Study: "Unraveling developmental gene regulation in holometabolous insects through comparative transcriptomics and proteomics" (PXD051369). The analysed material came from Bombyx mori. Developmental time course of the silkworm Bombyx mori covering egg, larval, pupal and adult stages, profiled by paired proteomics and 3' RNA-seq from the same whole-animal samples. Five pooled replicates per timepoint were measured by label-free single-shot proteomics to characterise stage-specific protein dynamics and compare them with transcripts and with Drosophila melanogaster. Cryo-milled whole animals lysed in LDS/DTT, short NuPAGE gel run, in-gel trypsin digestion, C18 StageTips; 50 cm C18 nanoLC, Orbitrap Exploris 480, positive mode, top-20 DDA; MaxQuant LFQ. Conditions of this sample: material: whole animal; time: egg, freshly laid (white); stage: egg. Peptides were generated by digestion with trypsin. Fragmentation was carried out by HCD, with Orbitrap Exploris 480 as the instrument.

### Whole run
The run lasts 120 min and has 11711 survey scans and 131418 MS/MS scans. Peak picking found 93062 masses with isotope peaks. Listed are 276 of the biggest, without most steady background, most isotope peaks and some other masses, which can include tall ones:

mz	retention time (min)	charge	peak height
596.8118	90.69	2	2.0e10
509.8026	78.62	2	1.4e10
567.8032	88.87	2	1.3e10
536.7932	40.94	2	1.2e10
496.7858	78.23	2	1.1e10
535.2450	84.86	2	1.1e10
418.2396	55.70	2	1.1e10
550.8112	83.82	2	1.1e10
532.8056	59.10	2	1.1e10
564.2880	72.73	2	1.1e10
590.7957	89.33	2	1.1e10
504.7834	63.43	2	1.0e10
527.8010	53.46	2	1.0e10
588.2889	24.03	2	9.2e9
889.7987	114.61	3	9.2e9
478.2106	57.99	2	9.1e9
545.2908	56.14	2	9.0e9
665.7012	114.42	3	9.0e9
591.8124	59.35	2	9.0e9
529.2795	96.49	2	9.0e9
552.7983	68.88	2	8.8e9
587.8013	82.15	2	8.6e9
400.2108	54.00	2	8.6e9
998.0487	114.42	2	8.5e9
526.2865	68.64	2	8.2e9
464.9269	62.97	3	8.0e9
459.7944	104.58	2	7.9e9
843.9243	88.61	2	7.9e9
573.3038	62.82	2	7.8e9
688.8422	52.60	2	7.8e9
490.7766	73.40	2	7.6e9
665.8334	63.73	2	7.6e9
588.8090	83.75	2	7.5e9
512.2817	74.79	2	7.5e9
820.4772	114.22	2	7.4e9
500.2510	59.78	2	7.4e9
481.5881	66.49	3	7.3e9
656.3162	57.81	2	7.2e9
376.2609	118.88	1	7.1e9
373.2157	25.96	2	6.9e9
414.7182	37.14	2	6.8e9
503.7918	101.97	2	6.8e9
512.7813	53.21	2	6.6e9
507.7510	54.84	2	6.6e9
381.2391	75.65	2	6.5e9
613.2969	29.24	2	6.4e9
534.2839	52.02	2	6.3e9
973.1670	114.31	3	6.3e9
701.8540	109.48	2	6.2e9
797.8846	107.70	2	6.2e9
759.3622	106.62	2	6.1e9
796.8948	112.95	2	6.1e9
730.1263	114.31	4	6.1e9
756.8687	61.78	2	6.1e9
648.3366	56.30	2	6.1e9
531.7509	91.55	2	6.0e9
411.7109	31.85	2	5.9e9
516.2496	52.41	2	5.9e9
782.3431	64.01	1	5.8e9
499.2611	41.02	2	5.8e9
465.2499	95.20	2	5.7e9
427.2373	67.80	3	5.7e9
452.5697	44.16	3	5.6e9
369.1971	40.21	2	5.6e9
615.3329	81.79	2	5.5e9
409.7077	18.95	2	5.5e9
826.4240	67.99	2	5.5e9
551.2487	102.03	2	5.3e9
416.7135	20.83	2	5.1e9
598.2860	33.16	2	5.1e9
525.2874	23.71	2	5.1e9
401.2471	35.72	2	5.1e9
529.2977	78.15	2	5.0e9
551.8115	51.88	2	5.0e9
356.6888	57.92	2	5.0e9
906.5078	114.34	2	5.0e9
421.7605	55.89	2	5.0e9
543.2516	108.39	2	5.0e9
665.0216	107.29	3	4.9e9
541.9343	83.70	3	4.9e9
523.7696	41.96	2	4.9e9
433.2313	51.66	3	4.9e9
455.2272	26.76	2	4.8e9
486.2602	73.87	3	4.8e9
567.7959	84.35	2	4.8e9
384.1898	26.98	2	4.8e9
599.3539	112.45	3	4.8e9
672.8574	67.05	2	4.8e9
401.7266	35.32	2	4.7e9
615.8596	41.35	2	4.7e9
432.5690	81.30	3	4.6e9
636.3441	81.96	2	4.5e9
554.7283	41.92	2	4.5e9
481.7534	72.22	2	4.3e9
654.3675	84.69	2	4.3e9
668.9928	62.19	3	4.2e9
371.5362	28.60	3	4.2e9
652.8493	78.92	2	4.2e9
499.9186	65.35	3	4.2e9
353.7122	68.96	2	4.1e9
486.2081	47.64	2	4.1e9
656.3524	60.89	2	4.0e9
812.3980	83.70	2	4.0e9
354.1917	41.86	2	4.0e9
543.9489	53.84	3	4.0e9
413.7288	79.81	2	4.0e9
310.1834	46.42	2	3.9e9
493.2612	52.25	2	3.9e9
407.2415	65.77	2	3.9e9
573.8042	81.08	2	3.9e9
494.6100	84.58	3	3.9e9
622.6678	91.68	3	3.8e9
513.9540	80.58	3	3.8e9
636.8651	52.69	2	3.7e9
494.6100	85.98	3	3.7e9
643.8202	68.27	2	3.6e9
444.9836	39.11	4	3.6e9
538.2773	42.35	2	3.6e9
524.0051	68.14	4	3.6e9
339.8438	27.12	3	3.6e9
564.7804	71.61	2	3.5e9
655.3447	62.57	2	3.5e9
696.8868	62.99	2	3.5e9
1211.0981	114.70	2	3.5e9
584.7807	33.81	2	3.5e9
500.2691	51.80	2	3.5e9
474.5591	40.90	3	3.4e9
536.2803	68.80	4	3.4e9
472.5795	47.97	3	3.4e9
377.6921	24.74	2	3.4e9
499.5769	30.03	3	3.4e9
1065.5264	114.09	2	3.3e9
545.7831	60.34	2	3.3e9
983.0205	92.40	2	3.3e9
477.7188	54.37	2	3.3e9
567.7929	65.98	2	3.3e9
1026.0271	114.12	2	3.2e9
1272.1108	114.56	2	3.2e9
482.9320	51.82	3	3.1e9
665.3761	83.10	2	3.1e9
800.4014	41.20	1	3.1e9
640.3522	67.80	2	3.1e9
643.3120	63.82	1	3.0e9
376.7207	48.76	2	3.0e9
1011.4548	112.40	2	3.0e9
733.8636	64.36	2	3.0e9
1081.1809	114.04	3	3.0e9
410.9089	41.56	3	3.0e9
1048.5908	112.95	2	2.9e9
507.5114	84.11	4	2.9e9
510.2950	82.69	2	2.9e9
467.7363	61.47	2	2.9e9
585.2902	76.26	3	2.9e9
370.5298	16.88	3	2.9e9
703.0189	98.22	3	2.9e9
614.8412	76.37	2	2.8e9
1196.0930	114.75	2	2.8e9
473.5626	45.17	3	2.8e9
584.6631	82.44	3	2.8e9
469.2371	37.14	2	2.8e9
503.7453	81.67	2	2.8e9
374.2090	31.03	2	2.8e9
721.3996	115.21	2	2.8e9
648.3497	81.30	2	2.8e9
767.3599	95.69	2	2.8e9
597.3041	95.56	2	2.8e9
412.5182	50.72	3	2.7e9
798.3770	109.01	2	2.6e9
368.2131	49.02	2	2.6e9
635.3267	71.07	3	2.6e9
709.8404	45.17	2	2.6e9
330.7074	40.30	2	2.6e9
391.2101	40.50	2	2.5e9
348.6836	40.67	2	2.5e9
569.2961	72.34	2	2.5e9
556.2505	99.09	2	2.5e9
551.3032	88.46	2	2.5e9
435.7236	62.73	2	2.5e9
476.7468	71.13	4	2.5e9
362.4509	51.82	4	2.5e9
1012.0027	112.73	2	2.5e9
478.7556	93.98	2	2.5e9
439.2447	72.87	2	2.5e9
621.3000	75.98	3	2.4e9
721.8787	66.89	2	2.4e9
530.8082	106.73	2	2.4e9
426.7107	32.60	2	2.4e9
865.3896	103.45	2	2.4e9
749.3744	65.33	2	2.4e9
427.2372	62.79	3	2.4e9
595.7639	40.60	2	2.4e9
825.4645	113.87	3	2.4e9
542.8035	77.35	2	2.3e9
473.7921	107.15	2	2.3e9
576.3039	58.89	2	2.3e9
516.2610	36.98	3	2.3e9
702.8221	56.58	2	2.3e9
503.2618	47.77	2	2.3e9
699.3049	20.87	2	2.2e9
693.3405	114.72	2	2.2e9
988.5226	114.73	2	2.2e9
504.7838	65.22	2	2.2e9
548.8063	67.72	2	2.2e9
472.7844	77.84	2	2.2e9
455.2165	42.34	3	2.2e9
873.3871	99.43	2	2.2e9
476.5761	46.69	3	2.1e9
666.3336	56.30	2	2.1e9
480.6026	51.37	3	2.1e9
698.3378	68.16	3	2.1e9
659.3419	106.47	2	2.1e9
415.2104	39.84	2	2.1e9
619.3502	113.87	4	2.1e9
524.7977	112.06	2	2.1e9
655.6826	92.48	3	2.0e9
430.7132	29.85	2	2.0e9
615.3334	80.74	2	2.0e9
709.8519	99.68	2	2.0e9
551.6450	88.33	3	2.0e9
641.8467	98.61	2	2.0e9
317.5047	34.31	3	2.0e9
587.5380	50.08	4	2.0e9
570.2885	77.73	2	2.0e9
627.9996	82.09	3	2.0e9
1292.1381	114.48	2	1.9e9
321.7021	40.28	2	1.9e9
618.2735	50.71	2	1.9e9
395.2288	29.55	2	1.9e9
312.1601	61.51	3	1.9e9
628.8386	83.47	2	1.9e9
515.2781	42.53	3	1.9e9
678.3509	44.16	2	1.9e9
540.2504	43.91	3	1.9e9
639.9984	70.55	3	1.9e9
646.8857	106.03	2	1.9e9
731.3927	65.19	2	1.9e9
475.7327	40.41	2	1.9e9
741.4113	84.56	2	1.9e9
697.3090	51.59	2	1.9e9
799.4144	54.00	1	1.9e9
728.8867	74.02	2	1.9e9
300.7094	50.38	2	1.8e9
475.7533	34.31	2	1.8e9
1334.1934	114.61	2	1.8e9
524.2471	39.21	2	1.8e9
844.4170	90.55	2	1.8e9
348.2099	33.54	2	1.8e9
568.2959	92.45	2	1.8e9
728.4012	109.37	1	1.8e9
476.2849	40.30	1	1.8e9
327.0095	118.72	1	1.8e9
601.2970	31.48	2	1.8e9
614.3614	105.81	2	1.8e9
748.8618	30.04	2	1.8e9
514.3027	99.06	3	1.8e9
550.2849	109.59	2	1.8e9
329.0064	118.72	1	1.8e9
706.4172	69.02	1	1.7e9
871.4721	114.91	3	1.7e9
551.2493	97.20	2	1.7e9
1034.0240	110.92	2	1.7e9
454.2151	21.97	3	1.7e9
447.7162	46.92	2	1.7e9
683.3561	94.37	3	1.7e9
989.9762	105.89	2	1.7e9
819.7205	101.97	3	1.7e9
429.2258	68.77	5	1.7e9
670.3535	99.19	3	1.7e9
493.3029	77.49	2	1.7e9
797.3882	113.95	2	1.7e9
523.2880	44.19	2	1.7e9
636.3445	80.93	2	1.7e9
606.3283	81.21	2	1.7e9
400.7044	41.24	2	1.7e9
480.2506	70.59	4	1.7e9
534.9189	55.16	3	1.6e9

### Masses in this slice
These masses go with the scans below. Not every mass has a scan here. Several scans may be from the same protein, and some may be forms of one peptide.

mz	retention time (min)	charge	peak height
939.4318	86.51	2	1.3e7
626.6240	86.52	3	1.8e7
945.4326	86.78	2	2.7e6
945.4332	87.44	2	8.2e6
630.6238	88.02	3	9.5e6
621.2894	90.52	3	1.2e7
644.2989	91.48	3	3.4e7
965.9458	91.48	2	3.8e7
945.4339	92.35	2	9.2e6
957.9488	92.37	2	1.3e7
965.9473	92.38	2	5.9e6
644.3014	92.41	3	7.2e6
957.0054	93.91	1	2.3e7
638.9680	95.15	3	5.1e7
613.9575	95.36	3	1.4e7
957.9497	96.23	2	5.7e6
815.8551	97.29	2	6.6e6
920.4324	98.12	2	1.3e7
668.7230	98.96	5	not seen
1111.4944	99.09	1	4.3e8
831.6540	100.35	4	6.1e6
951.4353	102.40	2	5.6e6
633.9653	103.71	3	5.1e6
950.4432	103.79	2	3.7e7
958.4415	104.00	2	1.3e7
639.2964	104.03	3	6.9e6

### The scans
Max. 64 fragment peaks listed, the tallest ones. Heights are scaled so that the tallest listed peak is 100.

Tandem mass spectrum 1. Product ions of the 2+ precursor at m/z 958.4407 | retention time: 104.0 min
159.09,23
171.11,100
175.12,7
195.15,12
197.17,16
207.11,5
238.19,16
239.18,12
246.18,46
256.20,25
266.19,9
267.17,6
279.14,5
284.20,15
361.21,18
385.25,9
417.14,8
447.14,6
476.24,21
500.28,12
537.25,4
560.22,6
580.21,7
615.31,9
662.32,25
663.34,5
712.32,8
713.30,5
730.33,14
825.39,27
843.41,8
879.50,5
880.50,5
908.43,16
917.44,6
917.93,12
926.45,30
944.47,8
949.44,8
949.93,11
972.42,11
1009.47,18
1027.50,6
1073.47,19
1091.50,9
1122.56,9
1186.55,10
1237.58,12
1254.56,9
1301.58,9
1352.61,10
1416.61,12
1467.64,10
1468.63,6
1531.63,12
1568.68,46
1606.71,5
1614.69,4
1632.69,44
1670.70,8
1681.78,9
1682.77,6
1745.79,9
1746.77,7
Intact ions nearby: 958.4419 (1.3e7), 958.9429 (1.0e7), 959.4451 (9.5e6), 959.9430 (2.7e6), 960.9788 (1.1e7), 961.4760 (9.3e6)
Peaks accounted for: 246.18 y_2, 361.21 y_3, 476.24 y_4, 662.32 y_5, 825.39 y_6, 972.42 y_7, 1073.47 y_8, 1186.55 y_9, 1301.58 y_10, 1416.61 y_11, 1531.63 y_12, 1632.69 y_13, 171.11 b_1, 284.20 b_2, 385.25 b_3, 500.28 b_4, 615.31 b_5, 730.33 b_6, 843.41 b_7, 944.47 b_8, 1091.50 b_9, 1254.56 b_10, 1670.70 b_13, 908.43 y_7-CH4SO, 1009.47 y_8-CH4SO, 1122.56 y_9-CH4SO, 1237.58 y_10-CH4SO, 1352.61 y_11-CH4SO, 1467.64 y_12-CH4SO, 1568.68 y_13-CH4SO, 1614.69 y_13-H2O, 266.19 b_2-H2O, 267.17 b_2-NH3, 712.32 b_6-H2O, 713.30 b_6-NH3, 926.45 b_8-H2O, 1027.50 b_9-CH4SO, 537.25 b_9-H2O++, 256.20 a_2, 949.44 prec-H2O++, 949.93 prec-NH3++, 417.14 int. WDD, 447.14 int. TDDD, 580.21 int. YWDD, 159.09 immonium W
Proposed sequence: [Acetyl]-KITDDDLTM[Oxidation]YWDDVK (confidence 0.90)

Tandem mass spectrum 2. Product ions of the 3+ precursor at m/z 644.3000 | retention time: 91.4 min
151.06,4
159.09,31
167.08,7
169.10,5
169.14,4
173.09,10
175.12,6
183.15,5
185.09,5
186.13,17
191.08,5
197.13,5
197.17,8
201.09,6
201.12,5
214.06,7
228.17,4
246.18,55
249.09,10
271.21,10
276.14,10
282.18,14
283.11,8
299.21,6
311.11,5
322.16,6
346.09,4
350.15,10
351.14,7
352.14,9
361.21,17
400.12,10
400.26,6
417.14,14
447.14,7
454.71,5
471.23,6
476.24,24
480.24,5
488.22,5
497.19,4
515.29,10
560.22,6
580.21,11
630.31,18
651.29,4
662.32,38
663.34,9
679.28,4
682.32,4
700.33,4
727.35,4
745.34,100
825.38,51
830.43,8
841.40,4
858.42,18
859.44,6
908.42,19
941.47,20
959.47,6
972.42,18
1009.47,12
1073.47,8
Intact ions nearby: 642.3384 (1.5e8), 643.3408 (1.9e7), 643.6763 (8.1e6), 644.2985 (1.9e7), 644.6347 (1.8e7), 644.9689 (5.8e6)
Against scan 1, the neutral mass is about 15.01 Da heavier. Recurring here: that scan's y_2, y_3, y_4, y_5, y_6, y_7 and y_8. Shifted by that mass: that scan's b_2 to 299.21, b_3 to 400.26, b_4 to 515.29, b_5 to 630.31, b_6 to 745.34.
Peaks accounted for: 246.18 y_2, 361.21 y_3, 476.24 y_4, 662.32 y_5, 825.38 y_6, 972.42 y_7, 1073.47 y_8, 299.21 b_2, 400.26 b_3, 515.29 b_4, 630.31 b_5, 745.34 b_6, 858.42 b_7, 959.47 b_8, 480.24 b_8++, 228.17 y_2-H2O, 908.42 y_7-CH4SO, 1009.47 y_8-CH4SO, 282.18 b_2-NH3, 841.40 b_7-NH3, 941.47 b_8-H2O, 471.23 b_8-H2O++, 271.21 a_2, 830.43 a_7, 249.09 int. TM[Oxidation], 283.11 int. M[Oxidation]Y-CO, 311.11 int. M[Oxidation]Y, 322.16 int. YW-CO, 346.09 int. DDD, 350.15 int. YW, 417.14 int. WDD, 447.14 int. TDDD, 497.19 int. M[Oxidation]YW, 580.21 int. YWDD, 159.09 immonium W
Proposed sequence: K[Carbamidomethyl]ITDDDLTM[Oxidation]YWDDVK (confidence 0.70); [Carbamidomethyl]-KITDDDLTM[Oxidation]YWDDVK (confidence 0.15)

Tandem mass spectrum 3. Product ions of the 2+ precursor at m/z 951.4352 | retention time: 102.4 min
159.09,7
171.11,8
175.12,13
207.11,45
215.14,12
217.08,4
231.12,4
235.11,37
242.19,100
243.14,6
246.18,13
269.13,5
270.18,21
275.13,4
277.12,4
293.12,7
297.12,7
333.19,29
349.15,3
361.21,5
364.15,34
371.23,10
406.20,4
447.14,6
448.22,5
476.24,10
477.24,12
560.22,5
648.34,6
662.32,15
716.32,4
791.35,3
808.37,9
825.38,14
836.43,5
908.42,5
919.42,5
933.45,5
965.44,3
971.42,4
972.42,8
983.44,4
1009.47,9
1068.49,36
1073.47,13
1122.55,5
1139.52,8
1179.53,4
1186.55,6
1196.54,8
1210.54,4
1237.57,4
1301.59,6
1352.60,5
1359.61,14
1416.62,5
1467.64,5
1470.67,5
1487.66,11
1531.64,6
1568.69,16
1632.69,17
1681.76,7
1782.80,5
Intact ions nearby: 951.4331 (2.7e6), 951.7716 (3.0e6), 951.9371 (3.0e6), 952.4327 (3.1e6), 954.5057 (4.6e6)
Relative to scan 1, this peptide measures about 14.01 Da lighter. Recurring here: scan 1's y_6, y_7, y_8, y_9, y_10, y_11, y_12 and y_13. Moved by the same mass: scan 1's b_2 to 270.18, b_3 to 371.23, b_6 to 716.32.
Peaks accounted for: 246.18 y_2, 361.21 y_3, 476.24 y_4, 662.32 y_5, 825.38 y_6, 972.42 y_7, 1073.47 y_8, 1186.55 y_9, 1301.59 y_10, 1416.62 y_11, 1531.64 y_12, 1632.69 y_13, 270.18 b_2, 371.23 b_3, 716.32 b_6, 908.42 y_7-CH4SO, 1009.47 y_8-CH4SO, 1122.55 y_9-CH4SO, 1352.60 y_11-CH4SO, 1467.64 y_12-CH4SO, 1568.69 y_13-CH4SO, 406.20 b_7-H2O++, 242.19 a_2, 447.14 int. TDDD, 159.09 immonium W
Proposed sequence: K[Formyl]ITDDDLTM[Oxidation]YWDDVK (confidence 0.90)

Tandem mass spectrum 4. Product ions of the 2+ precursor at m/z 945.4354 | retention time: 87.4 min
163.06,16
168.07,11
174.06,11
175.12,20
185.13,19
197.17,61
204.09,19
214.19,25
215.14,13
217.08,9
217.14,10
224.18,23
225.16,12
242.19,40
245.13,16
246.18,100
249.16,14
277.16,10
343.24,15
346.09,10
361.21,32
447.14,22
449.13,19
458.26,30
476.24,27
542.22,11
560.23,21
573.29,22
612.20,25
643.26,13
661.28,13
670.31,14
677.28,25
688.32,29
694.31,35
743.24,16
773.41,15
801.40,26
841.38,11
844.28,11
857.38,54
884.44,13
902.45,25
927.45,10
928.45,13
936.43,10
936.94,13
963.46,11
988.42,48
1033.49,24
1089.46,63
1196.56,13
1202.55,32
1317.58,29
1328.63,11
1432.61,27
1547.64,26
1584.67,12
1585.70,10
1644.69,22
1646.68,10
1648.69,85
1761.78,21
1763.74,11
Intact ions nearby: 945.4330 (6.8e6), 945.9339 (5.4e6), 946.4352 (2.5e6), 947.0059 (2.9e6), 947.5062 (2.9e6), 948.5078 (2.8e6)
Against scan 3, the neutral mass is about 12.00 Da lighter. Recurring here: that scan's y_2, y_3 and y_4.
Peaks accounted for: 246.18 y_2, 361.21 y_3, 476.24 y_4, 694.31 y_5, 857.38 y_6, 988.42 y_7, 1089.46 y_8, 1202.55 y_9, 1317.58 y_10, 1432.61 y_11, 1547.64 y_12, 1648.69 y_13, 1761.78 y_14, 242.19 b_2, 343.24 b_3, 458.26 b_4, 573.29 b_5, 688.32 b_6, 801.40 b_7, 902.45 b_8, 1033.49 b_9, 1196.56 b_10, 1644.69 b_13, 677.28 y_5-NH3, 224.18 b_2-H2O, 225.16 b_2-NH3, 670.31 b_6-H2O, 884.44 b_8-H2O, 214.19 a_2, 773.41 a_7, 936.43 prec-H2O++, 215.14 int. IT, 217.08 int. TD, 346.09 int. DDD, 447.14 int. TDDD, 449.13 int. W[Dioxidation]DD, 612.20 int. YW[Dioxidation]DD, 936.94 prec-H2O++ M+1
Proposed sequence: KITDDDLTMYW[Dioxidation]DDVK (confidence 0.90)

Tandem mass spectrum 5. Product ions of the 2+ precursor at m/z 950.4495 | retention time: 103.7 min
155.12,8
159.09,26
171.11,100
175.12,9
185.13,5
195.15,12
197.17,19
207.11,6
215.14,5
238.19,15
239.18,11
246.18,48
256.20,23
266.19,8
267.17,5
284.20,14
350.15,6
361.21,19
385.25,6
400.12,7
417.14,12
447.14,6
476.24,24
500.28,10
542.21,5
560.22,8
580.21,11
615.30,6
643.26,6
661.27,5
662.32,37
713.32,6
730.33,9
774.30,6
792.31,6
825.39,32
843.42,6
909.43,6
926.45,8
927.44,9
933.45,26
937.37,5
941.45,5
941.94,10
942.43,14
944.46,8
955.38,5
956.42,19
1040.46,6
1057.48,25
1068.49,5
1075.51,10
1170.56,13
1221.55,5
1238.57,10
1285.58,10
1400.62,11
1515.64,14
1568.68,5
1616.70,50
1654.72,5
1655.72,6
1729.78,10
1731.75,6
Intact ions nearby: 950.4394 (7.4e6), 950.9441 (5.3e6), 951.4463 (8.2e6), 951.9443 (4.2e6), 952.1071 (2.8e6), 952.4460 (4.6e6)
Relative to scan 1, this peptide measures about 15.98 Da lighter. The peaks in common include scan 1's b_6, b_7, b_8, y_2, y_3, y_4, y_5 and y_6. Moved by the same mass: scan 1's b_9 to 1075.51, b_10 to 1238.57, b_13 to 1654.72, y_7 to 956.42, y_8 to 1057.48.
Peaks accounted for: 246.18 y_2, 361.21 y_3, 476.24 y_4, 662.32 y_5, 825.39 y_6, 956.42 y_7, 1057.48 y_8, 1170.56 y_9, 1285.58 y_10, 1400.62 y_11, 1515.64 y_12, 1616.70 y_13, 1729.78 y_14, 171.11 b_1, 284.20 b_2, 385.25 b_3, 500.28 b_4, 615.30 b_5, 730.33 b_6, 843.42 b_7, 944.46 b_8, 1075.51 b_9, 1238.57 b_10, 1654.72 b_13, 1040.46 y_8-NH3, 266.19 b_2-H2O, 267.17 b_2-NH3, 926.45 b_8-H2O, 927.44 b_8-NH3, 1221.55 b_10-NH3, 256.20 a_2, 941.45 prec-H2O++, 941.94 prec-NH3++, 215.14 int. IT, 350.15 int. YW, 417.14 int. WDD, 580.21 int. YWDD, 159.09 immonium W, 942.43 prec-NH3++ M+1, 1655.72 b_13 M+1
Proposed sequence: [Acetyl]-KITDDDLTMYWDDVK (confidence 0.90)

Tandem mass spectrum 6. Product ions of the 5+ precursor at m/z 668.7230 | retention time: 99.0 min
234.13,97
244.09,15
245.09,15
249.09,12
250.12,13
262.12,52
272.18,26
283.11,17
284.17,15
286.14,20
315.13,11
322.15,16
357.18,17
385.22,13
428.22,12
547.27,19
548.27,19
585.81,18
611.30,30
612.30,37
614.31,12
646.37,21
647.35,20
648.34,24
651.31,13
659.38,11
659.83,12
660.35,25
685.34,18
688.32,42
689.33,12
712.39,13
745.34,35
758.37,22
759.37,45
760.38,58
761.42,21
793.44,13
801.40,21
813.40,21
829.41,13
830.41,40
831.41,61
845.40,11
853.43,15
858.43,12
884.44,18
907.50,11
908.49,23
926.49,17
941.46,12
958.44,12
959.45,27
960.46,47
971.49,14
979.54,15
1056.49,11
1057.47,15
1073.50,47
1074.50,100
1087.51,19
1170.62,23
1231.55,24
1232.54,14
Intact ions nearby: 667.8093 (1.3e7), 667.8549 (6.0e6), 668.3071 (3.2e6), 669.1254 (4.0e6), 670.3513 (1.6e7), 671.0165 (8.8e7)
Peaks accounted for: 284.17 y_2, 385.22 y_3, 685.34 y_5, 813.40 y_6, 926.49 y_7, 1170.62 y_9, 585.81 y_9++, 745.34 b_6, 858.43 b_7, 908.49 y_7-H2O, 612.30 b_5-H2O, 941.46 b_8-H2O
Proposed sequence: K[Carbamidomethyl]ITDDDLTM[Oxidation]YWDDVKEQPFLQYHTHK (confidence 0.15); KITDDDLTM[Oxidation]YWDDVK[Carbamidomethyl]EQPFLQYHTHK (confidence 0.10); [Carbamidomethyl]-KITDDDLTM[Oxidation]YWDDVKEQPFLQYHTHK (confidence 0.05)

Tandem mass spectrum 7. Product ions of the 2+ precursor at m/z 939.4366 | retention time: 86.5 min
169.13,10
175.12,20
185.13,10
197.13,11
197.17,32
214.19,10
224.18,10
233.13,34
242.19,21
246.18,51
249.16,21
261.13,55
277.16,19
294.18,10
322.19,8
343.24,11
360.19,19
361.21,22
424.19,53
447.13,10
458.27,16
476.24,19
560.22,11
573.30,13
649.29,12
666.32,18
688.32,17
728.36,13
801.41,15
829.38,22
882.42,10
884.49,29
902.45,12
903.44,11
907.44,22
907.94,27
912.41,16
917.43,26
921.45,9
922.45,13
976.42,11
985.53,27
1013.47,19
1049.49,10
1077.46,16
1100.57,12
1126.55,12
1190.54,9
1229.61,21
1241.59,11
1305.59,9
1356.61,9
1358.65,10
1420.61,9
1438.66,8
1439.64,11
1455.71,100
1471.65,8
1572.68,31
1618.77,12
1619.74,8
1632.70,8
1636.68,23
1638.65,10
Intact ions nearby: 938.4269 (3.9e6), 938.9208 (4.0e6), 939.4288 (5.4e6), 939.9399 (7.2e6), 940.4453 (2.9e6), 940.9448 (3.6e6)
Compared with scan 3, the neutral mass is about 24.00 Da lighter. Recurring here: scan 3's y_2, y_3 and y_4.
Peaks accounted for: 246.18 y_2, 361.21 y_3, 476.24 y_4, 666.32 y_5, 829.38 y_6, 976.42 y_7, 1077.46 y_8, 1190.54 y_9, 1305.59 y_10, 1420.61 y_11, 1636.68 y_13, 242.19 b_2, 343.24 b_3, 458.27 b_4, 573.30 b_5, 688.32 b_6, 801.41 b_7, 902.45 b_8, 1049.49 b_9, 1632.70 b_13, 649.29 y_5-NH3, 1013.47 y_8-CH4SO, 1126.55 y_9-CH4SO, 1241.59 y_10-CH4SO, 1356.61 y_11-CH4SO, 1572.68 y_13-CH4SO, 224.18 b_2-H2O, 214.19 a_2, 907.44 prec-CH4SO++, 907.94 prec-CH4SO++ M+1
Proposed sequence: KITDDDLTM[Oxidation]YW[Trp->Kynurenin]DDVK (confidence 0.90)

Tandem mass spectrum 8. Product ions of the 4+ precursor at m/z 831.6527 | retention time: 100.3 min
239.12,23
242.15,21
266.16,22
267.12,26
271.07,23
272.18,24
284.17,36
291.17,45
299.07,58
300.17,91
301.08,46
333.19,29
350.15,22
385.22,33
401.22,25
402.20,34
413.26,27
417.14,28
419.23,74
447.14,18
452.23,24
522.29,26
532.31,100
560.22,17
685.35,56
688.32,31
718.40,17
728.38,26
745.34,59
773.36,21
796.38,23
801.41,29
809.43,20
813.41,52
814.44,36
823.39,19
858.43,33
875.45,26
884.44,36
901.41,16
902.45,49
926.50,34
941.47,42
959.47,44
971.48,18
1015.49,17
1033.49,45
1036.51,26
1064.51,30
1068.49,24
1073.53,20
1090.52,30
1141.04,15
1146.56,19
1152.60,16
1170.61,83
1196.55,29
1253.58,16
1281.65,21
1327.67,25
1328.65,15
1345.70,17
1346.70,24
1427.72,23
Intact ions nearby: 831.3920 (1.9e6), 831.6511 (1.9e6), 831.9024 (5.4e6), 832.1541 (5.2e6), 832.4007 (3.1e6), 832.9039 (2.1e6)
Compared with scan 4, this peptide measures about 1433.73 Da heavier. The peaks in common include that scan's b_6, b_7, b_8, b_9 and b_10.
Peaks accounted for: 284.17 y_2, 385.22 y_3, 522.29 y_4, 685.35 y_5, 813.41 y_6, 926.50 y_7, 1073.53 y_8, 1170.61 y_9, 1427.72 y_11, 971.48 y_15++, 1064.51 y_16++, 688.32 b_6, 801.41 b_7, 902.45 b_8, 1033.49 b_9, 1196.55 b_10, 266.16 y_2-H2O, 796.38 y_6-NH3, 1152.60 y_9-H2O, 1281.65 y_10-NH3, 1253.58 y_19-NH3++, 884.44 b_8-H2O, 1015.49 b_9-H2O, 1068.49 b_17-H2O++, 417.14 int. WDD, 447.14 int. TDDD
Proposed sequence: KITDDDLTMYWDDVK[Carbamidomethyl]EQPFLQYHTHK (confidence 0.55); KITDDDLTMYWD[Carbamidomethyl]DVKEQPFLQYHTHK (confidence 0.10); KITDDDLTMYWDD[Carbamidomethyl]VKEQPFLQYHTHK (confidence 0.10)

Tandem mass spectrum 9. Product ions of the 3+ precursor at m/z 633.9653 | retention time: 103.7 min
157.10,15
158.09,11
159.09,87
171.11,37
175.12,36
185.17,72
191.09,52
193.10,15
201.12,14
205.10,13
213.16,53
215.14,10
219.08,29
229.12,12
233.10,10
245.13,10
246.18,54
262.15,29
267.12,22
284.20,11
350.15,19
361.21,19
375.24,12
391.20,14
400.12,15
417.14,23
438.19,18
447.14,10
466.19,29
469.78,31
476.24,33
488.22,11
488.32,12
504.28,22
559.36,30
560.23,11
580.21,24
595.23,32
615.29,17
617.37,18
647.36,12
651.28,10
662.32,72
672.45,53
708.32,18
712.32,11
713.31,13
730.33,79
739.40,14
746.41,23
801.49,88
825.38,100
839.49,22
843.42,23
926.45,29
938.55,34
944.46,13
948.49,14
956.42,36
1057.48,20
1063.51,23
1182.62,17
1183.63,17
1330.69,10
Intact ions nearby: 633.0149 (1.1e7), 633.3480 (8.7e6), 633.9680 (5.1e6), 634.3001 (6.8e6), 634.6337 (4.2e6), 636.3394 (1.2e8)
The same neutral mass as scan 5, in a different charge state and at about the same time. Recurring here: that scan's b_8, y_2, y_3, y_4, y_5, y_6, y_7 and y_8.
Peaks accounted for: 246.18 y_2, 361.21 y_3, 476.24 y_4, 662.32 y_5, 825.38 y_6, 956.42 y_7, 1057.48 y_8, 171.11 b_1, 284.20 b_2, 730.33 b_6, 843.42 b_7, 944.46 b_8, 712.32 b_6-H2O, 713.31 b_6-NH3, 926.45 b_8-H2O, 417.14 int. WDD, 447.14 int. TDDD, 580.21 int. YWDD, 159.09 immonium W
Proposed sequence: [Acetyl]-KITDDDLTMYWDDVK (confidence 0.90)

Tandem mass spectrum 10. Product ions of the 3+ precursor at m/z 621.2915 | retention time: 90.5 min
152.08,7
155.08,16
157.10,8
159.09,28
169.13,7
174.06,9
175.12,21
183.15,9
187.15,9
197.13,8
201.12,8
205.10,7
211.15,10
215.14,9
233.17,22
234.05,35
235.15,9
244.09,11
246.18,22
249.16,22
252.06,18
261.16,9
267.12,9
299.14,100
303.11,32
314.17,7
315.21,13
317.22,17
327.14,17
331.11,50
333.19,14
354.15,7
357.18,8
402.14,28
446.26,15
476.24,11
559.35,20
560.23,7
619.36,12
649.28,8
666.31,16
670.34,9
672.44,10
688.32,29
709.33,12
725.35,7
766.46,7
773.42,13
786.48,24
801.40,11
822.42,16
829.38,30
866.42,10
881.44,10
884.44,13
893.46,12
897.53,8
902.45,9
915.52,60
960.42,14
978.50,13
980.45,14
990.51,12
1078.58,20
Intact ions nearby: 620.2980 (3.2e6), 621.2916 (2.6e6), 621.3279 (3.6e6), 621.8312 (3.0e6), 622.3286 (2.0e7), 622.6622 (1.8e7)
Compared with scan 7, the neutral mass is about 16.01 Da lighter. Recurring here: that scan's b_6, b_7, b_8, y_2, y_4, y_5 and y_6. Shifted by that mass: scan 7's y_7 to 960.42.
Peaks accounted for: 246.18 y_2, 476.24 y_4, 666.31 y_5, 829.38 y_6, 960.42 y_7, 688.32 b_6, 801.40 b_7, 902.45 b_8, 649.28 y_5-NH3, 884.44 b_8-H2O, 159.09 immonium W
Proposed sequence: KITDDDLTMYW[Trp->Kynurenin]DDVK (confidence 0.90)

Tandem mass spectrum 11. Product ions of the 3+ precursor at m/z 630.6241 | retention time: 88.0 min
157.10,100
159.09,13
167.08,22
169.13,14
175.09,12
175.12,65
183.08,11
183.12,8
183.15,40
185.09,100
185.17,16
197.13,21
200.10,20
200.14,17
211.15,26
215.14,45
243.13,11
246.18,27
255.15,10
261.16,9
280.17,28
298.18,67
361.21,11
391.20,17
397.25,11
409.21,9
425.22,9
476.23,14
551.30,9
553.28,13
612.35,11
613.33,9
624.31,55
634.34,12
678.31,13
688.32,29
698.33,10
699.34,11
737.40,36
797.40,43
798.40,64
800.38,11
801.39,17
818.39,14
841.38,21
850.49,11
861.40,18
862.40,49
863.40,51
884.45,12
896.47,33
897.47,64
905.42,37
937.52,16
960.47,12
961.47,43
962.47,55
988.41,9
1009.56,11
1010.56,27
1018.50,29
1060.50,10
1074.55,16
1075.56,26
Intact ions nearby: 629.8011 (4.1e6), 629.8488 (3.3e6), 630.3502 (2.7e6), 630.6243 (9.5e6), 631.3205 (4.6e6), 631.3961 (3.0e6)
Peaks accounted for: 246.18 y_2, 361.21 y_3, 476.23 y_4, 678.31 y_5, 841.38 y_6, 988.41 y_7, 688.32 b_6, 884.45 b_8-H2O, 159.09 immonium W
Proposed sequence: KITDDDLTM[Oxidation]YW[Oxidation]DDVK (confidence 0.40)

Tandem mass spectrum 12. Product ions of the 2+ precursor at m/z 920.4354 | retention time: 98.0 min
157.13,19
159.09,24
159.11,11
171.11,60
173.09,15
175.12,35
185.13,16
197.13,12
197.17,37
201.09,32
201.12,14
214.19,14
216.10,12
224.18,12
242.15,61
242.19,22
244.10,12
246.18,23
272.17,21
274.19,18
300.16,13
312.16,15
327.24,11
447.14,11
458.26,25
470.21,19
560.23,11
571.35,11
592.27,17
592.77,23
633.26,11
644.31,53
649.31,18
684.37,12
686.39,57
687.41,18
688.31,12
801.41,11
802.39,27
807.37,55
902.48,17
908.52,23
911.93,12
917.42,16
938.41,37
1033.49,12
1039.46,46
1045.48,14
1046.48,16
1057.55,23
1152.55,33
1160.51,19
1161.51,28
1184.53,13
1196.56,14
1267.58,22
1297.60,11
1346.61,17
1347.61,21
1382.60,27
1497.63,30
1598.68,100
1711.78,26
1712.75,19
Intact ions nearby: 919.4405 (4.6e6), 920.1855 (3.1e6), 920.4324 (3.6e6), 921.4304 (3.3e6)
Peaks accounted for: 246.18 y_2, 644.31 y_5, 807.37 y_6, 938.41 y_7, 1039.46 y_8, 1152.55 y_9, 1267.58 y_10, 1382.60 y_11, 1497.63 y_12, 1598.68 y_13, 1711.78 y_14, 242.19 b_2, 458.26 b_4, 688.31 b_6, 801.41 b_7, 1033.49 b_9, 1196.56 b_10, 224.18 b_2-H2O, 214.19 a_2, 911.93 prec-NH3++, 447.14 int. TDDD, 159.09 immonium W
Proposed sequence: KITDDDLTMYWDD[Dehydrated]VK (confidence 0.45); KITDDDLTMYWD[Dehydrated]DVK (confidence 0.45)

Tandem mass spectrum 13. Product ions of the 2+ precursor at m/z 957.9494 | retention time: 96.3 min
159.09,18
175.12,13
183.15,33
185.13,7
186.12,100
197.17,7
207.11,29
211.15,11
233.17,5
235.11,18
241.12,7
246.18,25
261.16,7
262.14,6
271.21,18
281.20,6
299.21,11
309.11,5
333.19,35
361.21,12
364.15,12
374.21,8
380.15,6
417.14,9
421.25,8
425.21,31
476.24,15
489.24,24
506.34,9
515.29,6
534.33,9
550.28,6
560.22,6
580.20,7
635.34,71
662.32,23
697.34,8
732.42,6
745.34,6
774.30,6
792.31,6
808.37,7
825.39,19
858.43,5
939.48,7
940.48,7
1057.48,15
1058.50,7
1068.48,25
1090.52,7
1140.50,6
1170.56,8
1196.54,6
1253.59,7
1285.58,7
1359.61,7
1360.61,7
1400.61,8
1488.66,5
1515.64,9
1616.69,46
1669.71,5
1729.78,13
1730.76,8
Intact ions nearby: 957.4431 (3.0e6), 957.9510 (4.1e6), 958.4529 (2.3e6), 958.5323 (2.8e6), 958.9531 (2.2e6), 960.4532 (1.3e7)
Relative to scan 5, this peptide measures about 15.00 Da heavier. Shared peaks include that scan's y_6, y_8, y_9, y_10, y_11, y_12, y_13 and y_14. Shifted by that mass: scan 5's b_4 to 515.29, b_6 to 745.34, b_7 to 858.43, b_9 to 1090.52, b_10 to 1253.59.
Peaks accounted for: 246.18 y_2, 361.21 y_3, 476.24 y_4, 662.32 y_5, 825.39 y_6, 1057.48 y_8, 1170.56 y_9, 1285.58 y_10, 1400.61 y_11, 1515.64 y_12, 1616.69 y_13, 1729.78 y_14, 299.21 b_2, 515.29 b_4, 745.34 b_6, 858.43 b_7, 1090.52 b_9, 1253.59 b_10, 1669.71 b_13, 808.37 y_6-NH3, 281.20 b_2-H2O, 271.21 a_2, 417.14 int. WDD, 580.20 int. YWDD, 159.09 immonium W
Proposed sequence: K[Carbamidomethyl]ITDDDLTMYWDDVK (confidence 0.75); [Carbamidomethyl]-KITDDDLTMYWDDVK (confidence 0.15)

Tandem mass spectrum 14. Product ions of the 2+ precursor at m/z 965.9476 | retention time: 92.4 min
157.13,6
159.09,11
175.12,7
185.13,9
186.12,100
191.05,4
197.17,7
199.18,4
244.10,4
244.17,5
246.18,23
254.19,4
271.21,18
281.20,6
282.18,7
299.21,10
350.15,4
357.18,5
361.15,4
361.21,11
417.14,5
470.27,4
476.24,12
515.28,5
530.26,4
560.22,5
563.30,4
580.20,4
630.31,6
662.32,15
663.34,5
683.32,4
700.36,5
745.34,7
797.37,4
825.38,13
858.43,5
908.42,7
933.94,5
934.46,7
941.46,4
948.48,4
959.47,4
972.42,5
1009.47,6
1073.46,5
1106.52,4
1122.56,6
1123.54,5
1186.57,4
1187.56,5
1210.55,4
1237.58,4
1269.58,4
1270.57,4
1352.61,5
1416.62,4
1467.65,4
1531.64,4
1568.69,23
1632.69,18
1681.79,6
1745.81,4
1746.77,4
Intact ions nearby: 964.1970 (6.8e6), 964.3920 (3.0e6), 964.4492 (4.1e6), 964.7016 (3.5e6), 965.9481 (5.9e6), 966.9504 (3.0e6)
Compared with scan 1, this peptide measures about 15.01 Da heavier. Shared peaks include that scan's y_5, y_6, y_7, y_8, y_9, y_11, y_12 and y_13. Moved by the same mass: scan 1's b_2 to 299.21, b_4 to 515.28, b_5 to 630.31, b_6 to 745.34, b_7 to 858.43.
Peaks accounted for: 246.18 y_2, 361.21 y_3, 476.24 y_4, 662.32 y_5, 825.38 y_6, 972.42 y_7, 1073.46 y_8, 1186.57 y_9, 1416.62 y_11, 1531.64 y_12, 1632.69 y_13, 299.21 b_2, 515.28 b_4, 630.31 b_5, 745.34 b_6, 858.43 b_7, 959.47 b_8, 1106.52 b_9, 1269.58 b_10, 908.42 y_7-CH4SO, 1009.47 y_8-CH4SO, 1122.56 y_9-CH4SO, 1237.58 y_10-CH4SO, 1352.61 y_11-CH4SO, 1467.65 y_12-CH4SO, 1568.69 y_13-CH4SO, 281.20 b_2-H2O, 282.18 b_2-NH3, 941.46 b_8-H2O, 271.21 a_2, 933.94 prec-CH4SO++, 417.14 int. WDD, 580.20 int. YWDD, 159.09 immonium W, 1187.56 y_9 M+1, 1270.57 b_10 M+1
Proposed sequence: K[Carbamidomethyl]ITDDDLTM[Oxidation]YWDDVK (confidence 0.80); [Carbamidomethyl]-KITDDDLTM[Oxidation]YWDDVK (confidence 0.10)

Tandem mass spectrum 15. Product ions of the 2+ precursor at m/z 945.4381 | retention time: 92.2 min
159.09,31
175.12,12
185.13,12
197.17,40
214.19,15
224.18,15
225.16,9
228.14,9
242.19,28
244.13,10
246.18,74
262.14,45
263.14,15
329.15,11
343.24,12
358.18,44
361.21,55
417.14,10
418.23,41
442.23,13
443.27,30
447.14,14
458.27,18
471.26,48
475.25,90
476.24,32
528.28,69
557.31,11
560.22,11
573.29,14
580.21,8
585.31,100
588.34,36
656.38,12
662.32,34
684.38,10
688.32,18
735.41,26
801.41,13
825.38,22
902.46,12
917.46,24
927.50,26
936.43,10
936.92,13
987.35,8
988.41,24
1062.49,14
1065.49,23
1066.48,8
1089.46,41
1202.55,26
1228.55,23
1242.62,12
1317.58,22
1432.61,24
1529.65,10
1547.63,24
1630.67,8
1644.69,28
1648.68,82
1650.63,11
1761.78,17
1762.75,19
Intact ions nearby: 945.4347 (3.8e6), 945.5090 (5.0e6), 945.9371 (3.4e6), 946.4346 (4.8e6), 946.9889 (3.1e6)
Same precursor as scan 4, but 5 min later. A modification may sit on another residue here, which would move the fragments between the two sites. The peaks in common include scan 4's y_7, y_8, y_9, y_10, y_11, y_12, y_13 and y_14.
Peaks accounted for: 246.18 y_2, 361.21 y_3, 476.24 y_4, 662.32 y_5, 825.38 y_6, 988.41 y_7, 1089.46 y_8, 1202.55 y_9, 1317.58 y_10, 1432.61 y_11, 1547.63 y_12, 1648.68 y_13, 1761.78 y_14, 242.19 b_2, 343.24 b_3, 458.27 b_4, 573.29 b_5, 688.32 b_6, 801.41 b_7, 902.46 b_8, 1065.49 b_9, 1228.55 b_10, 1529.65 b_12, 1644.69 b_13, 1630.67 y_13-H2O, 224.18 b_2-H2O, 225.16 b_2-NH3, 214.19 a_2, 936.43 prec-H2O++, 936.92 prec-NH3++, 417.14 int. WDD, 447.14 int. TDDD, 580.21 int. YWDD, 159.09 immonium W
Proposed sequence: KITDDDLTM[Dioxidation]YWDDVK (confidence 0.90)

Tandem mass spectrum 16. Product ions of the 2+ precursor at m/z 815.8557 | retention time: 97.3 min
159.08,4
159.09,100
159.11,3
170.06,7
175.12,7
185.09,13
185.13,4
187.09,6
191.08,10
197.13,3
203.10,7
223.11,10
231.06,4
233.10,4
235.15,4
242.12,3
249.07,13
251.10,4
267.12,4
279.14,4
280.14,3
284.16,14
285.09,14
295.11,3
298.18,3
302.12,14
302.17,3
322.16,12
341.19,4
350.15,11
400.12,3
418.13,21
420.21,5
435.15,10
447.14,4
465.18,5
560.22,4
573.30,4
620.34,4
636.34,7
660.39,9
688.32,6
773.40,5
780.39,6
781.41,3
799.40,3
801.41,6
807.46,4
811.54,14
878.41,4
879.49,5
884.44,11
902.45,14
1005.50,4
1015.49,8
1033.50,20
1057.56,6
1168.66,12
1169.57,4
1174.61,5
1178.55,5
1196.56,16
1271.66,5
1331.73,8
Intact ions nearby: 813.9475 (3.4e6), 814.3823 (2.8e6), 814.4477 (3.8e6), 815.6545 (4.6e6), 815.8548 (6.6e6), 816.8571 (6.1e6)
Compared with scan 10, the neutral mass is about 231.16 Da lighter. Shared peaks include that scan's b_6, b_7 and b_8. Shifted by that mass: that scan's y_5 to 435.15 (y_3 here).
Peaks accounted for: 249.07 y_2, 435.15 y_3, 573.30 b_5, 688.32 b_6, 801.41 b_7, 902.45 b_8, 1033.50 b_9, 1196.56 b_10, 231.06 y_2-H2O, 884.44 b_8-H2O, 1015.49 b_9-H2O, 1178.55 b_10-H2O, 1005.50 a_9, 233.10 int. TM, 267.12 int. MY-CO, 295.11 int. MY, 302.12 int. WD, 322.16 int. YW-CO, 350.15 int. YW, 447.14 int. TDDD, 159.09 immonium W
Proposed sequence: KITDDDLTMYWDD (confidence 0.99)

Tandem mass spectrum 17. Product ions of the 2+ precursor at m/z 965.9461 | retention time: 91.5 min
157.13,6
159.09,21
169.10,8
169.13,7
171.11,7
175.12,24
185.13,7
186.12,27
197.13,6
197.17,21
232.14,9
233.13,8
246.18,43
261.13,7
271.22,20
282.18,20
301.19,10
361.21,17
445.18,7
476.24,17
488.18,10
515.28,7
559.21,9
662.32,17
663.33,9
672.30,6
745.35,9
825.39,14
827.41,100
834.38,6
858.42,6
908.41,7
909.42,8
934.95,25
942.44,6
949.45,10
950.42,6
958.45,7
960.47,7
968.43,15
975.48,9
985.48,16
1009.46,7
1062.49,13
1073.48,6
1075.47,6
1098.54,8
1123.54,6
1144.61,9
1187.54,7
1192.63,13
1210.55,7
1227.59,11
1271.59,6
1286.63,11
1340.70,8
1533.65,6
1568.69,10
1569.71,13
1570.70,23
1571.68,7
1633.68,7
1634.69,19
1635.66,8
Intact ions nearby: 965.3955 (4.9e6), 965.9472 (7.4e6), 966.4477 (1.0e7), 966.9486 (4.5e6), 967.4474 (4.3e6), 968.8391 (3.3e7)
Compared with scan 1, this peptide measures about 15.01 Da heavier. Recurring here: scan 1's y_2, y_3, y_4, y_5, y_6 and y_8. Moved by the same mass: that scan's b_4 to 515.28, b_6 to 745.35, b_7 to 858.42.
Peaks accounted for: 246.18 y_2, 361.21 y_3, 476.24 y_4, 662.32 y_5, 825.39 y_6, 1073.48 y_8, 515.28 b_4, 745.35 b_6, 858.42 b_7, 1570.70 b_12, 1568.69 y_13-CH4SO, 282.18 b_2-NH3, 942.44 b_8-NH3, 271.22 a_2, 159.09 immonium W
Proposed sequence: K[Carbamidomethyl]ITDDDLTM[Oxidation]YWDDVK (confidence 0.75); [Carbamidomethyl]-KITDDDLTM[Oxidation]YWDDVK (confidence 0.15)

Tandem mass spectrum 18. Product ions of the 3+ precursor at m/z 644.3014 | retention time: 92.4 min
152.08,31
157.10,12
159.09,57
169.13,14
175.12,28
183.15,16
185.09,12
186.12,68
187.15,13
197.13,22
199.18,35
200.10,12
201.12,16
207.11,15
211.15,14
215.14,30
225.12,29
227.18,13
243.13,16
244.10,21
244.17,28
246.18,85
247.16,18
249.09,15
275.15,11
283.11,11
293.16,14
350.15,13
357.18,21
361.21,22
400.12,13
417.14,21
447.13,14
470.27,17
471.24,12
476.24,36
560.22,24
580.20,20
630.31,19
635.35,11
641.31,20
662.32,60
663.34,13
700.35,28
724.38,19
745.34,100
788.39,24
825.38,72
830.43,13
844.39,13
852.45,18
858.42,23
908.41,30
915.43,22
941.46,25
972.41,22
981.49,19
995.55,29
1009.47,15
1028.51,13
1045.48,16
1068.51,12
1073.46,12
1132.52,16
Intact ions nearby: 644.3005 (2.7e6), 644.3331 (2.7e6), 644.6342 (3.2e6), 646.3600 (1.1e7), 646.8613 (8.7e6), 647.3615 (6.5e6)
Compared with scan 1, this peptide measures about 15.02 Da heavier. Shared peaks include that scan's y_2, y_3, y_4, y_5, y_6 and y_8. Shifted by that mass: scan 1's b_5 to 630.31, b_6 to 745.34, b_7 to 858.42.
Peaks accounted for: 246.18 y_2, 361.21 y_3, 476.24 y_4, 662.32 y_5, 825.38 y_6, 1073.46 y_8, 630.31 b_5, 745.34 b_6, 858.42 b_7, 1009.47 y_8-CH4SO, 941.46 b_8-H2O, 830.43 a_7, 417.14 int. WDD, 580.20 int. YWDD, 159.09 immonium W
Proposed sequence: K[Carbamidomethyl]ITDDDLTM[Oxidation]YWDDVK (confidence 0.80); [Carbamidomethyl]-KITDDDLTM[Oxidation]YWDDVK (confidence 0.05)

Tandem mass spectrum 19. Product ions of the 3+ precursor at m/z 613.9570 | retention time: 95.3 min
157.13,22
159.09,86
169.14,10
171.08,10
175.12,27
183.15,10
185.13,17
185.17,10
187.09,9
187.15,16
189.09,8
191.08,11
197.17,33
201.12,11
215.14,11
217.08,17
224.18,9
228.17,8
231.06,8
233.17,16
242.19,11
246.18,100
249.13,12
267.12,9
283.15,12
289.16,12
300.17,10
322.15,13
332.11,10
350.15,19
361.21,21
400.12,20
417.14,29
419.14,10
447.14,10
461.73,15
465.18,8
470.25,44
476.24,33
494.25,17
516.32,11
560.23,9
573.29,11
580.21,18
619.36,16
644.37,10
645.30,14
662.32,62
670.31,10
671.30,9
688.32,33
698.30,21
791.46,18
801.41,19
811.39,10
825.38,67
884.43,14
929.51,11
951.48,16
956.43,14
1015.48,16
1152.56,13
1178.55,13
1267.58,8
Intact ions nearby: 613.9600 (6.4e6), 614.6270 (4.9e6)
Against scan 10, the neutral mass is about 22.00 Da lighter. Recurring here: scan 10's b_6, b_7, y_2 and y_4.
Peaks accounted for: 246.18 y_2, 361.21 y_3, 476.24 y_4, 662.32 y_5, 825.38 y_6, 956.43 y_7, 1152.56 y_9, 1267.58 y_10, 242.19 b_2, 573.29 b_5, 688.32 b_6, 801.41 b_7, 1015.48 b_9, 1178.55 b_10, 228.17 y_2-H2O, 224.18 b_2-H2O, 670.31 b_6-H2O, 671.30 b_6-NH3, 187.15 int. IT-CO, 189.09 int. TD-CO, 215.14 int. IT, 217.08 int. TD, 231.06 int. DD, 332.11 int. TDD, 350.15 int. YW, 417.14 int. WDD, 447.14 int. TDDD, 465.18 int. YWD, 580.21 int. YWDD, 159.09 immonium W
Proposed sequence: KITDDDLT[Dehydrated]MYWDDVK (confidence 0.90)

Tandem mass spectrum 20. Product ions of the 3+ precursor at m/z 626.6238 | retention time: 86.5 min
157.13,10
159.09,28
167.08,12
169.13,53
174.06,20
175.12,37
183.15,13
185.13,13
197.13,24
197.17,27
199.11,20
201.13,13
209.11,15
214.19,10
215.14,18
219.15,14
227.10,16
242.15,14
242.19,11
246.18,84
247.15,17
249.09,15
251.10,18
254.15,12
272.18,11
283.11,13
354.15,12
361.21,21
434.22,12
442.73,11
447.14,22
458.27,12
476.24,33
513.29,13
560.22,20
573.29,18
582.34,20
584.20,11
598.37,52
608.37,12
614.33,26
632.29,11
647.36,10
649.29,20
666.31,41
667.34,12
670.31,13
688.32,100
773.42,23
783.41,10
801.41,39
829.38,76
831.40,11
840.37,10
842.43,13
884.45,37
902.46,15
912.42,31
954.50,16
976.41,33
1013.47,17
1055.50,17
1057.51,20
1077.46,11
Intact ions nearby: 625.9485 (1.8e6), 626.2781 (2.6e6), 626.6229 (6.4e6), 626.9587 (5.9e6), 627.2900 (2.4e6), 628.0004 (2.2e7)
Same neutral mass as scan 7, at another charge and at about the same time. Shared peaks include that scan's b_8, y_2, y_3, y_4, y_5, y_6, y_7 and y_8.
Peaks accounted for: 246.18 y_2, 361.21 y_3, 476.24 y_4, 666.31 y_5, 829.38 y_6, 976.41 y_7, 1077.46 y_8, 242.19 b_2, 458.27 b_4, 573.29 b_5, 688.32 b_6, 801.41 b_7, 902.46 b_8, 649.29 y_5-NH3, 912.42 y_7-CH4SO, 1013.47 y_8-CH4SO, 670.31 b_6-H2O, 884.45 b_8-H2O, 442.73 b_8-H2O++, 214.19 a_2, 197.13 int. IT-H2O, 215.14 int. IT, 249.09 int. TM[Oxidation], 354.15 int. YW[Trp->Kynurenin], 447.14 int. TDDD, 159.09 immonium W
Proposed sequence: KITDDDLTM[Oxidation]YW[Trp->Kynurenin]DDVK (confidence 0.90)

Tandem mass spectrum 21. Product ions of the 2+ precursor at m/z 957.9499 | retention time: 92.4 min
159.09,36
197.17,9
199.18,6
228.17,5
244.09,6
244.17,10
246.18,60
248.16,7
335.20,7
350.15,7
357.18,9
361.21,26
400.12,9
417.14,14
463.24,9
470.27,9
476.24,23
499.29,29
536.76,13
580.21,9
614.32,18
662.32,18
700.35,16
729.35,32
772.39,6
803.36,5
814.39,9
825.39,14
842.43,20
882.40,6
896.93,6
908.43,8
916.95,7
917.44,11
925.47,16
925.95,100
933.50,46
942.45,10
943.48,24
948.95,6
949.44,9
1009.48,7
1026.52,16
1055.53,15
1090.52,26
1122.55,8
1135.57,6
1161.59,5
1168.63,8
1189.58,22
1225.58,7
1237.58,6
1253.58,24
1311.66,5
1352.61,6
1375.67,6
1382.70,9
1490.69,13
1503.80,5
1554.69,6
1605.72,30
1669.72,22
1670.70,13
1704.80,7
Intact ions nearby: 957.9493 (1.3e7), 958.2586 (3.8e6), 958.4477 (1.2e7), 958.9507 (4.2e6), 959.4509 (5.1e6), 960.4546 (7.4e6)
Peaks accounted for: 246.18 y_2, 361.21 y_3, 476.24 y_4, 662.32 y_5, 825.39 y_6, 1090.52 b_9, 1253.58 b_10, 1554.69 b_12, 1669.72 b_13, 228.17 y_2-H2O, 942.45 b_8-NH3, 536.76 b_9-H2O++, 1225.58 a_10, 948.95 prec-H2O++, 949.44 prec-NH3++, 417.14 int. WDD, 580.21 int. YWDD, 159.09 immonium W
Proposed sequence: K[Carbamidomethyl]ITDDDLTMYWDDVK (confidence 0.20); KITDDD[Carbamidomethyl]LTMYWDDVK (confidence 0.05)

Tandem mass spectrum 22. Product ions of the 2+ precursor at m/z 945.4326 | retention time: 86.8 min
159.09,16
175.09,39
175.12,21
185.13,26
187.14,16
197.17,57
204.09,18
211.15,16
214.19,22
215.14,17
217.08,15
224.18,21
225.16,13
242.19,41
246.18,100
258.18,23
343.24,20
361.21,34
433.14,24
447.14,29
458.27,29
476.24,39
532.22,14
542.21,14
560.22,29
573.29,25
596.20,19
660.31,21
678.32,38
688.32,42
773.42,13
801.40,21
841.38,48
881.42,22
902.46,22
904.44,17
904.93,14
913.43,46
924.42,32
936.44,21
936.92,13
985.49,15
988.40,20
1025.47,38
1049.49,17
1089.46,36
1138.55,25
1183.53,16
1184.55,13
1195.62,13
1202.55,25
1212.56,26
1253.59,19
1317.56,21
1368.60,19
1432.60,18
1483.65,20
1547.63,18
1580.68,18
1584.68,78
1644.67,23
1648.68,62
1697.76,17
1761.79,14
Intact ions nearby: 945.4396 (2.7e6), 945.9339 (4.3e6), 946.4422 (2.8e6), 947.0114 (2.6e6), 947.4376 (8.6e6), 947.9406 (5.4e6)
Relative to scan 7, the neutral mass is about 11.99 Da heavier. Recurring here: that scan's b_5, b_6, b_7, b_8, b_9, y_2, y_3 and y_4. Moved by the same mass: that scan's b_13 to 1644.67, y_5 to 678.32, y_6 to 841.38, y_8 to 1089.46, y_9 to 1202.55.
Peaks accounted for: 246.18 y_2, 361.21 y_3, 476.24 y_4, 678.32 y_5, 841.38 y_6, 1089.46 y_8, 1202.55 y_9, 1317.56 y_10, 1432.60 y_11, 1547.63 y_12, 1648.68 y_13, 242.19 b_2, 343.24 b_3, 458.27 b_4, 573.29 b_5, 688.32 b_6, 801.40 b_7, 902.46 b_8, 1049.49 b_9, 1212.56 b_10, 1644.67 b_13, 660.31 y_5-H2O, 924.42 y_7-CH4SO, 1025.47 y_8-CH4SO, 1138.55 y_9-CH4SO, 1184.55 y_9-H2O, 1253.59 y_10-CH4SO, 1368.60 y_11-CH4SO, 1584.68 y_13-CH4SO, 1697.76 y_14-CH4SO, 224.18 b_2-H2O, 225.16 b_2-NH3, 985.49 b_9-CH4SO, 1580.68 b_13-CH4SO, 214.19 a_2, 913.43 prec-CH4SO++, 936.44 prec-H2O++, 936.92 prec-NH3++, 187.14 int. IT-CO, 215.14 int. IT, 217.08 int. TD, 433.14 int. W[Oxidation]DD, 447.14 int. TDDD, 596.20 int. YW[Oxidation]DD, 159.09 immonium W
Proposed sequence: KITDDDLTM[Oxidation]YW[Oxidation]DDVK (confidence 0.90)

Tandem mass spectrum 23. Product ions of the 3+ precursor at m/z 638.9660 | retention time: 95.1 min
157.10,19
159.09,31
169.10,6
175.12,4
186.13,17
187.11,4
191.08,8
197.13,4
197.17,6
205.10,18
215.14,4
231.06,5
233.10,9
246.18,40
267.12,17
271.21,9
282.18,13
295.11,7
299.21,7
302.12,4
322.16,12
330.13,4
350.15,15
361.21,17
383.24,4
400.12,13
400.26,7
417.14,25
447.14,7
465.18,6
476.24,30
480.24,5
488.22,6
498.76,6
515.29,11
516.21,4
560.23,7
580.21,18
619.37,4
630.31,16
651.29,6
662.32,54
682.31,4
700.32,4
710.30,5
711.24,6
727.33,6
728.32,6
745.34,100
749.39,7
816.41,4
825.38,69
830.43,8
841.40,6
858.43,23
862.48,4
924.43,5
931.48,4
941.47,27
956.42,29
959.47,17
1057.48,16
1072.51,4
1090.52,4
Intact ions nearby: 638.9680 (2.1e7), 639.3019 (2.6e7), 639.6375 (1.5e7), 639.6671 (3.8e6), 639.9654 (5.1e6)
Against scan 5, this peptide measures about 14.99 Da heavier. Recurring here: scan 5's y_2, y_3, y_4, y_5, y_6, y_7 and y_8. Moved by the same mass: scan 5's b_7 to 858.43, b_8 to 959.47, b_9 to 1090.52.
Peaks accounted for: 246.18 y_2, 361.21 y_3, 476.24 y_4, 662.32 y_5, 825.38 y_6, 956.42 y_7, 1057.48 y_8, 299.21 b_2, 400.26 b_3, 515.29 b_4, 630.31 b_5, 745.34 b_6, 858.43 b_7, 959.47 b_8, 480.24 b_8++, 1090.52 b_9, 282.18 b_2-NH3, 727.33 b_6-H2O, 728.32 b_6-NH3, 841.40 b_7-NH3, 941.47 b_8-H2O, 1072.51 b_9-H2O, 271.21 a_2, 830.43 a_7, 931.48 a_8, 197.13 int. IT-H2O, 205.10 int. TM-CO, 215.14 int. IT, 231.06 int. DD, 233.10 int. TM, 267.12 int. MY-CO, 295.11 int. MY, 302.12 int. WD, 322.16 int. YW-CO, 330.13 int. DDV, 350.15 int. YW, 417.14 int. WDD, 447.14 int. TDDD, 465.18 int. YWD, 516.21 int. WDDV, 580.21 int. YWDD, 159.09 immonium W
Proposed sequence: K[Carbamidomethyl]ITDDDLTMYWDDVK (confidence 0.65); [Carbamidomethyl]-KITDDDLTMYWDDVK (confidence 0.25)

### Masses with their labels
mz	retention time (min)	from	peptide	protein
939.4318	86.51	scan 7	KITDDDLTM[Oxidation]YW[Trp->Kynurenin]DDVK	VG
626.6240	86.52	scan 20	KITDDDLTM[Oxidation]YW[Trp->Kynurenin]DDVK	VG
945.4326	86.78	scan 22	KITDDDLTM[Oxidation]YW[Oxidation]DDVK	VG
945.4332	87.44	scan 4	KITDDDLTMYW[Dioxidation]DDVK	VG
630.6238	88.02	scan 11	KITDDDLTM[Oxidation]YW[Oxidation]DDVK (only a guess)	VG, if the peptide is right
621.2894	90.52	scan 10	KITDDDLTMYW[Trp->Kynurenin]DDVK	VG
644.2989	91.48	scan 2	K[Carbamidomethyl]ITDDDLTM[Oxidation]YWDDVK (site uncertain)	VG
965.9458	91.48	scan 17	K[Carbamidomethyl]ITDDDLTM[Oxidation]YWDDVK (site uncertain)	VG
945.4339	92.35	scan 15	KITDDDLTM[Dioxidation]YWDDVK	VG
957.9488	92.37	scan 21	K[Carbamidomethyl]ITDDDLTMYWDDVK (only a guess)	VG, if the peptide is right
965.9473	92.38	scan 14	K[Carbamidomethyl]ITDDDLTM[Oxidation]YWDDVK (site uncertain)	VG
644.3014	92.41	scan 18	K[Carbamidomethyl]ITDDDLTM[Oxidation]YWDDVK (site uncertain)	VG
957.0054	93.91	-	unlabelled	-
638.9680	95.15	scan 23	K[Carbamidomethyl]ITDDDLTMYWDDVK (site uncertain)	VG
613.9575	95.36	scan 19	KITDDDLT[Dehydrated]MYWDDVK	VG
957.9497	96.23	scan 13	K[Carbamidomethyl]ITDDDLTMYWDDVK (site uncertain)	VG
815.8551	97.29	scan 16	KITDDDLTMYWDD	VG
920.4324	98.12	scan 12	KITDDDLTMYWDD[Dehydrated]VK (site uncertain)	VG
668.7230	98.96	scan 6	K[Carbamidomethyl]ITDDDLTM[Oxidation]YWDDVKEQPFLQYHTHK (only a guess)	VG, if the peptide is right
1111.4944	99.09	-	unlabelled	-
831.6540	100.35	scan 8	KITDDDLTMYWDDVK[Carbamidomethyl]EQPFLQYHTHK (uncertain)	VG, if the peptide is right
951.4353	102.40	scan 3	K[Formyl]ITDDDLTM[Oxidation]YWDDVK	VG
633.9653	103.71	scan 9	[Acetyl]-KITDDDLTMYWDDVK	VG
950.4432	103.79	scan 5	[Acetyl]-KITDDDLTMYWDDVK	VG
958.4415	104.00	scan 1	[Acetyl]-KITDDDLTM[Oxidation]YWDDVK	VG
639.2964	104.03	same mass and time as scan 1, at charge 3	[Acetyl]-KITDDDLTM[Oxidation]YWDDVK	VG

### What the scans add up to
- Scans 1, 2, 3, 4, 5, 7, 9, 10, 12, 13, 14, 15, 16, 17, 18, 19, 20, 22 and 23: 2 peptides of Vitellogenin (VG, Q27309). These scans cover residues 1540-1554 of its 1782 residues. Scans 6, 8, 11 and 21 may belong here too.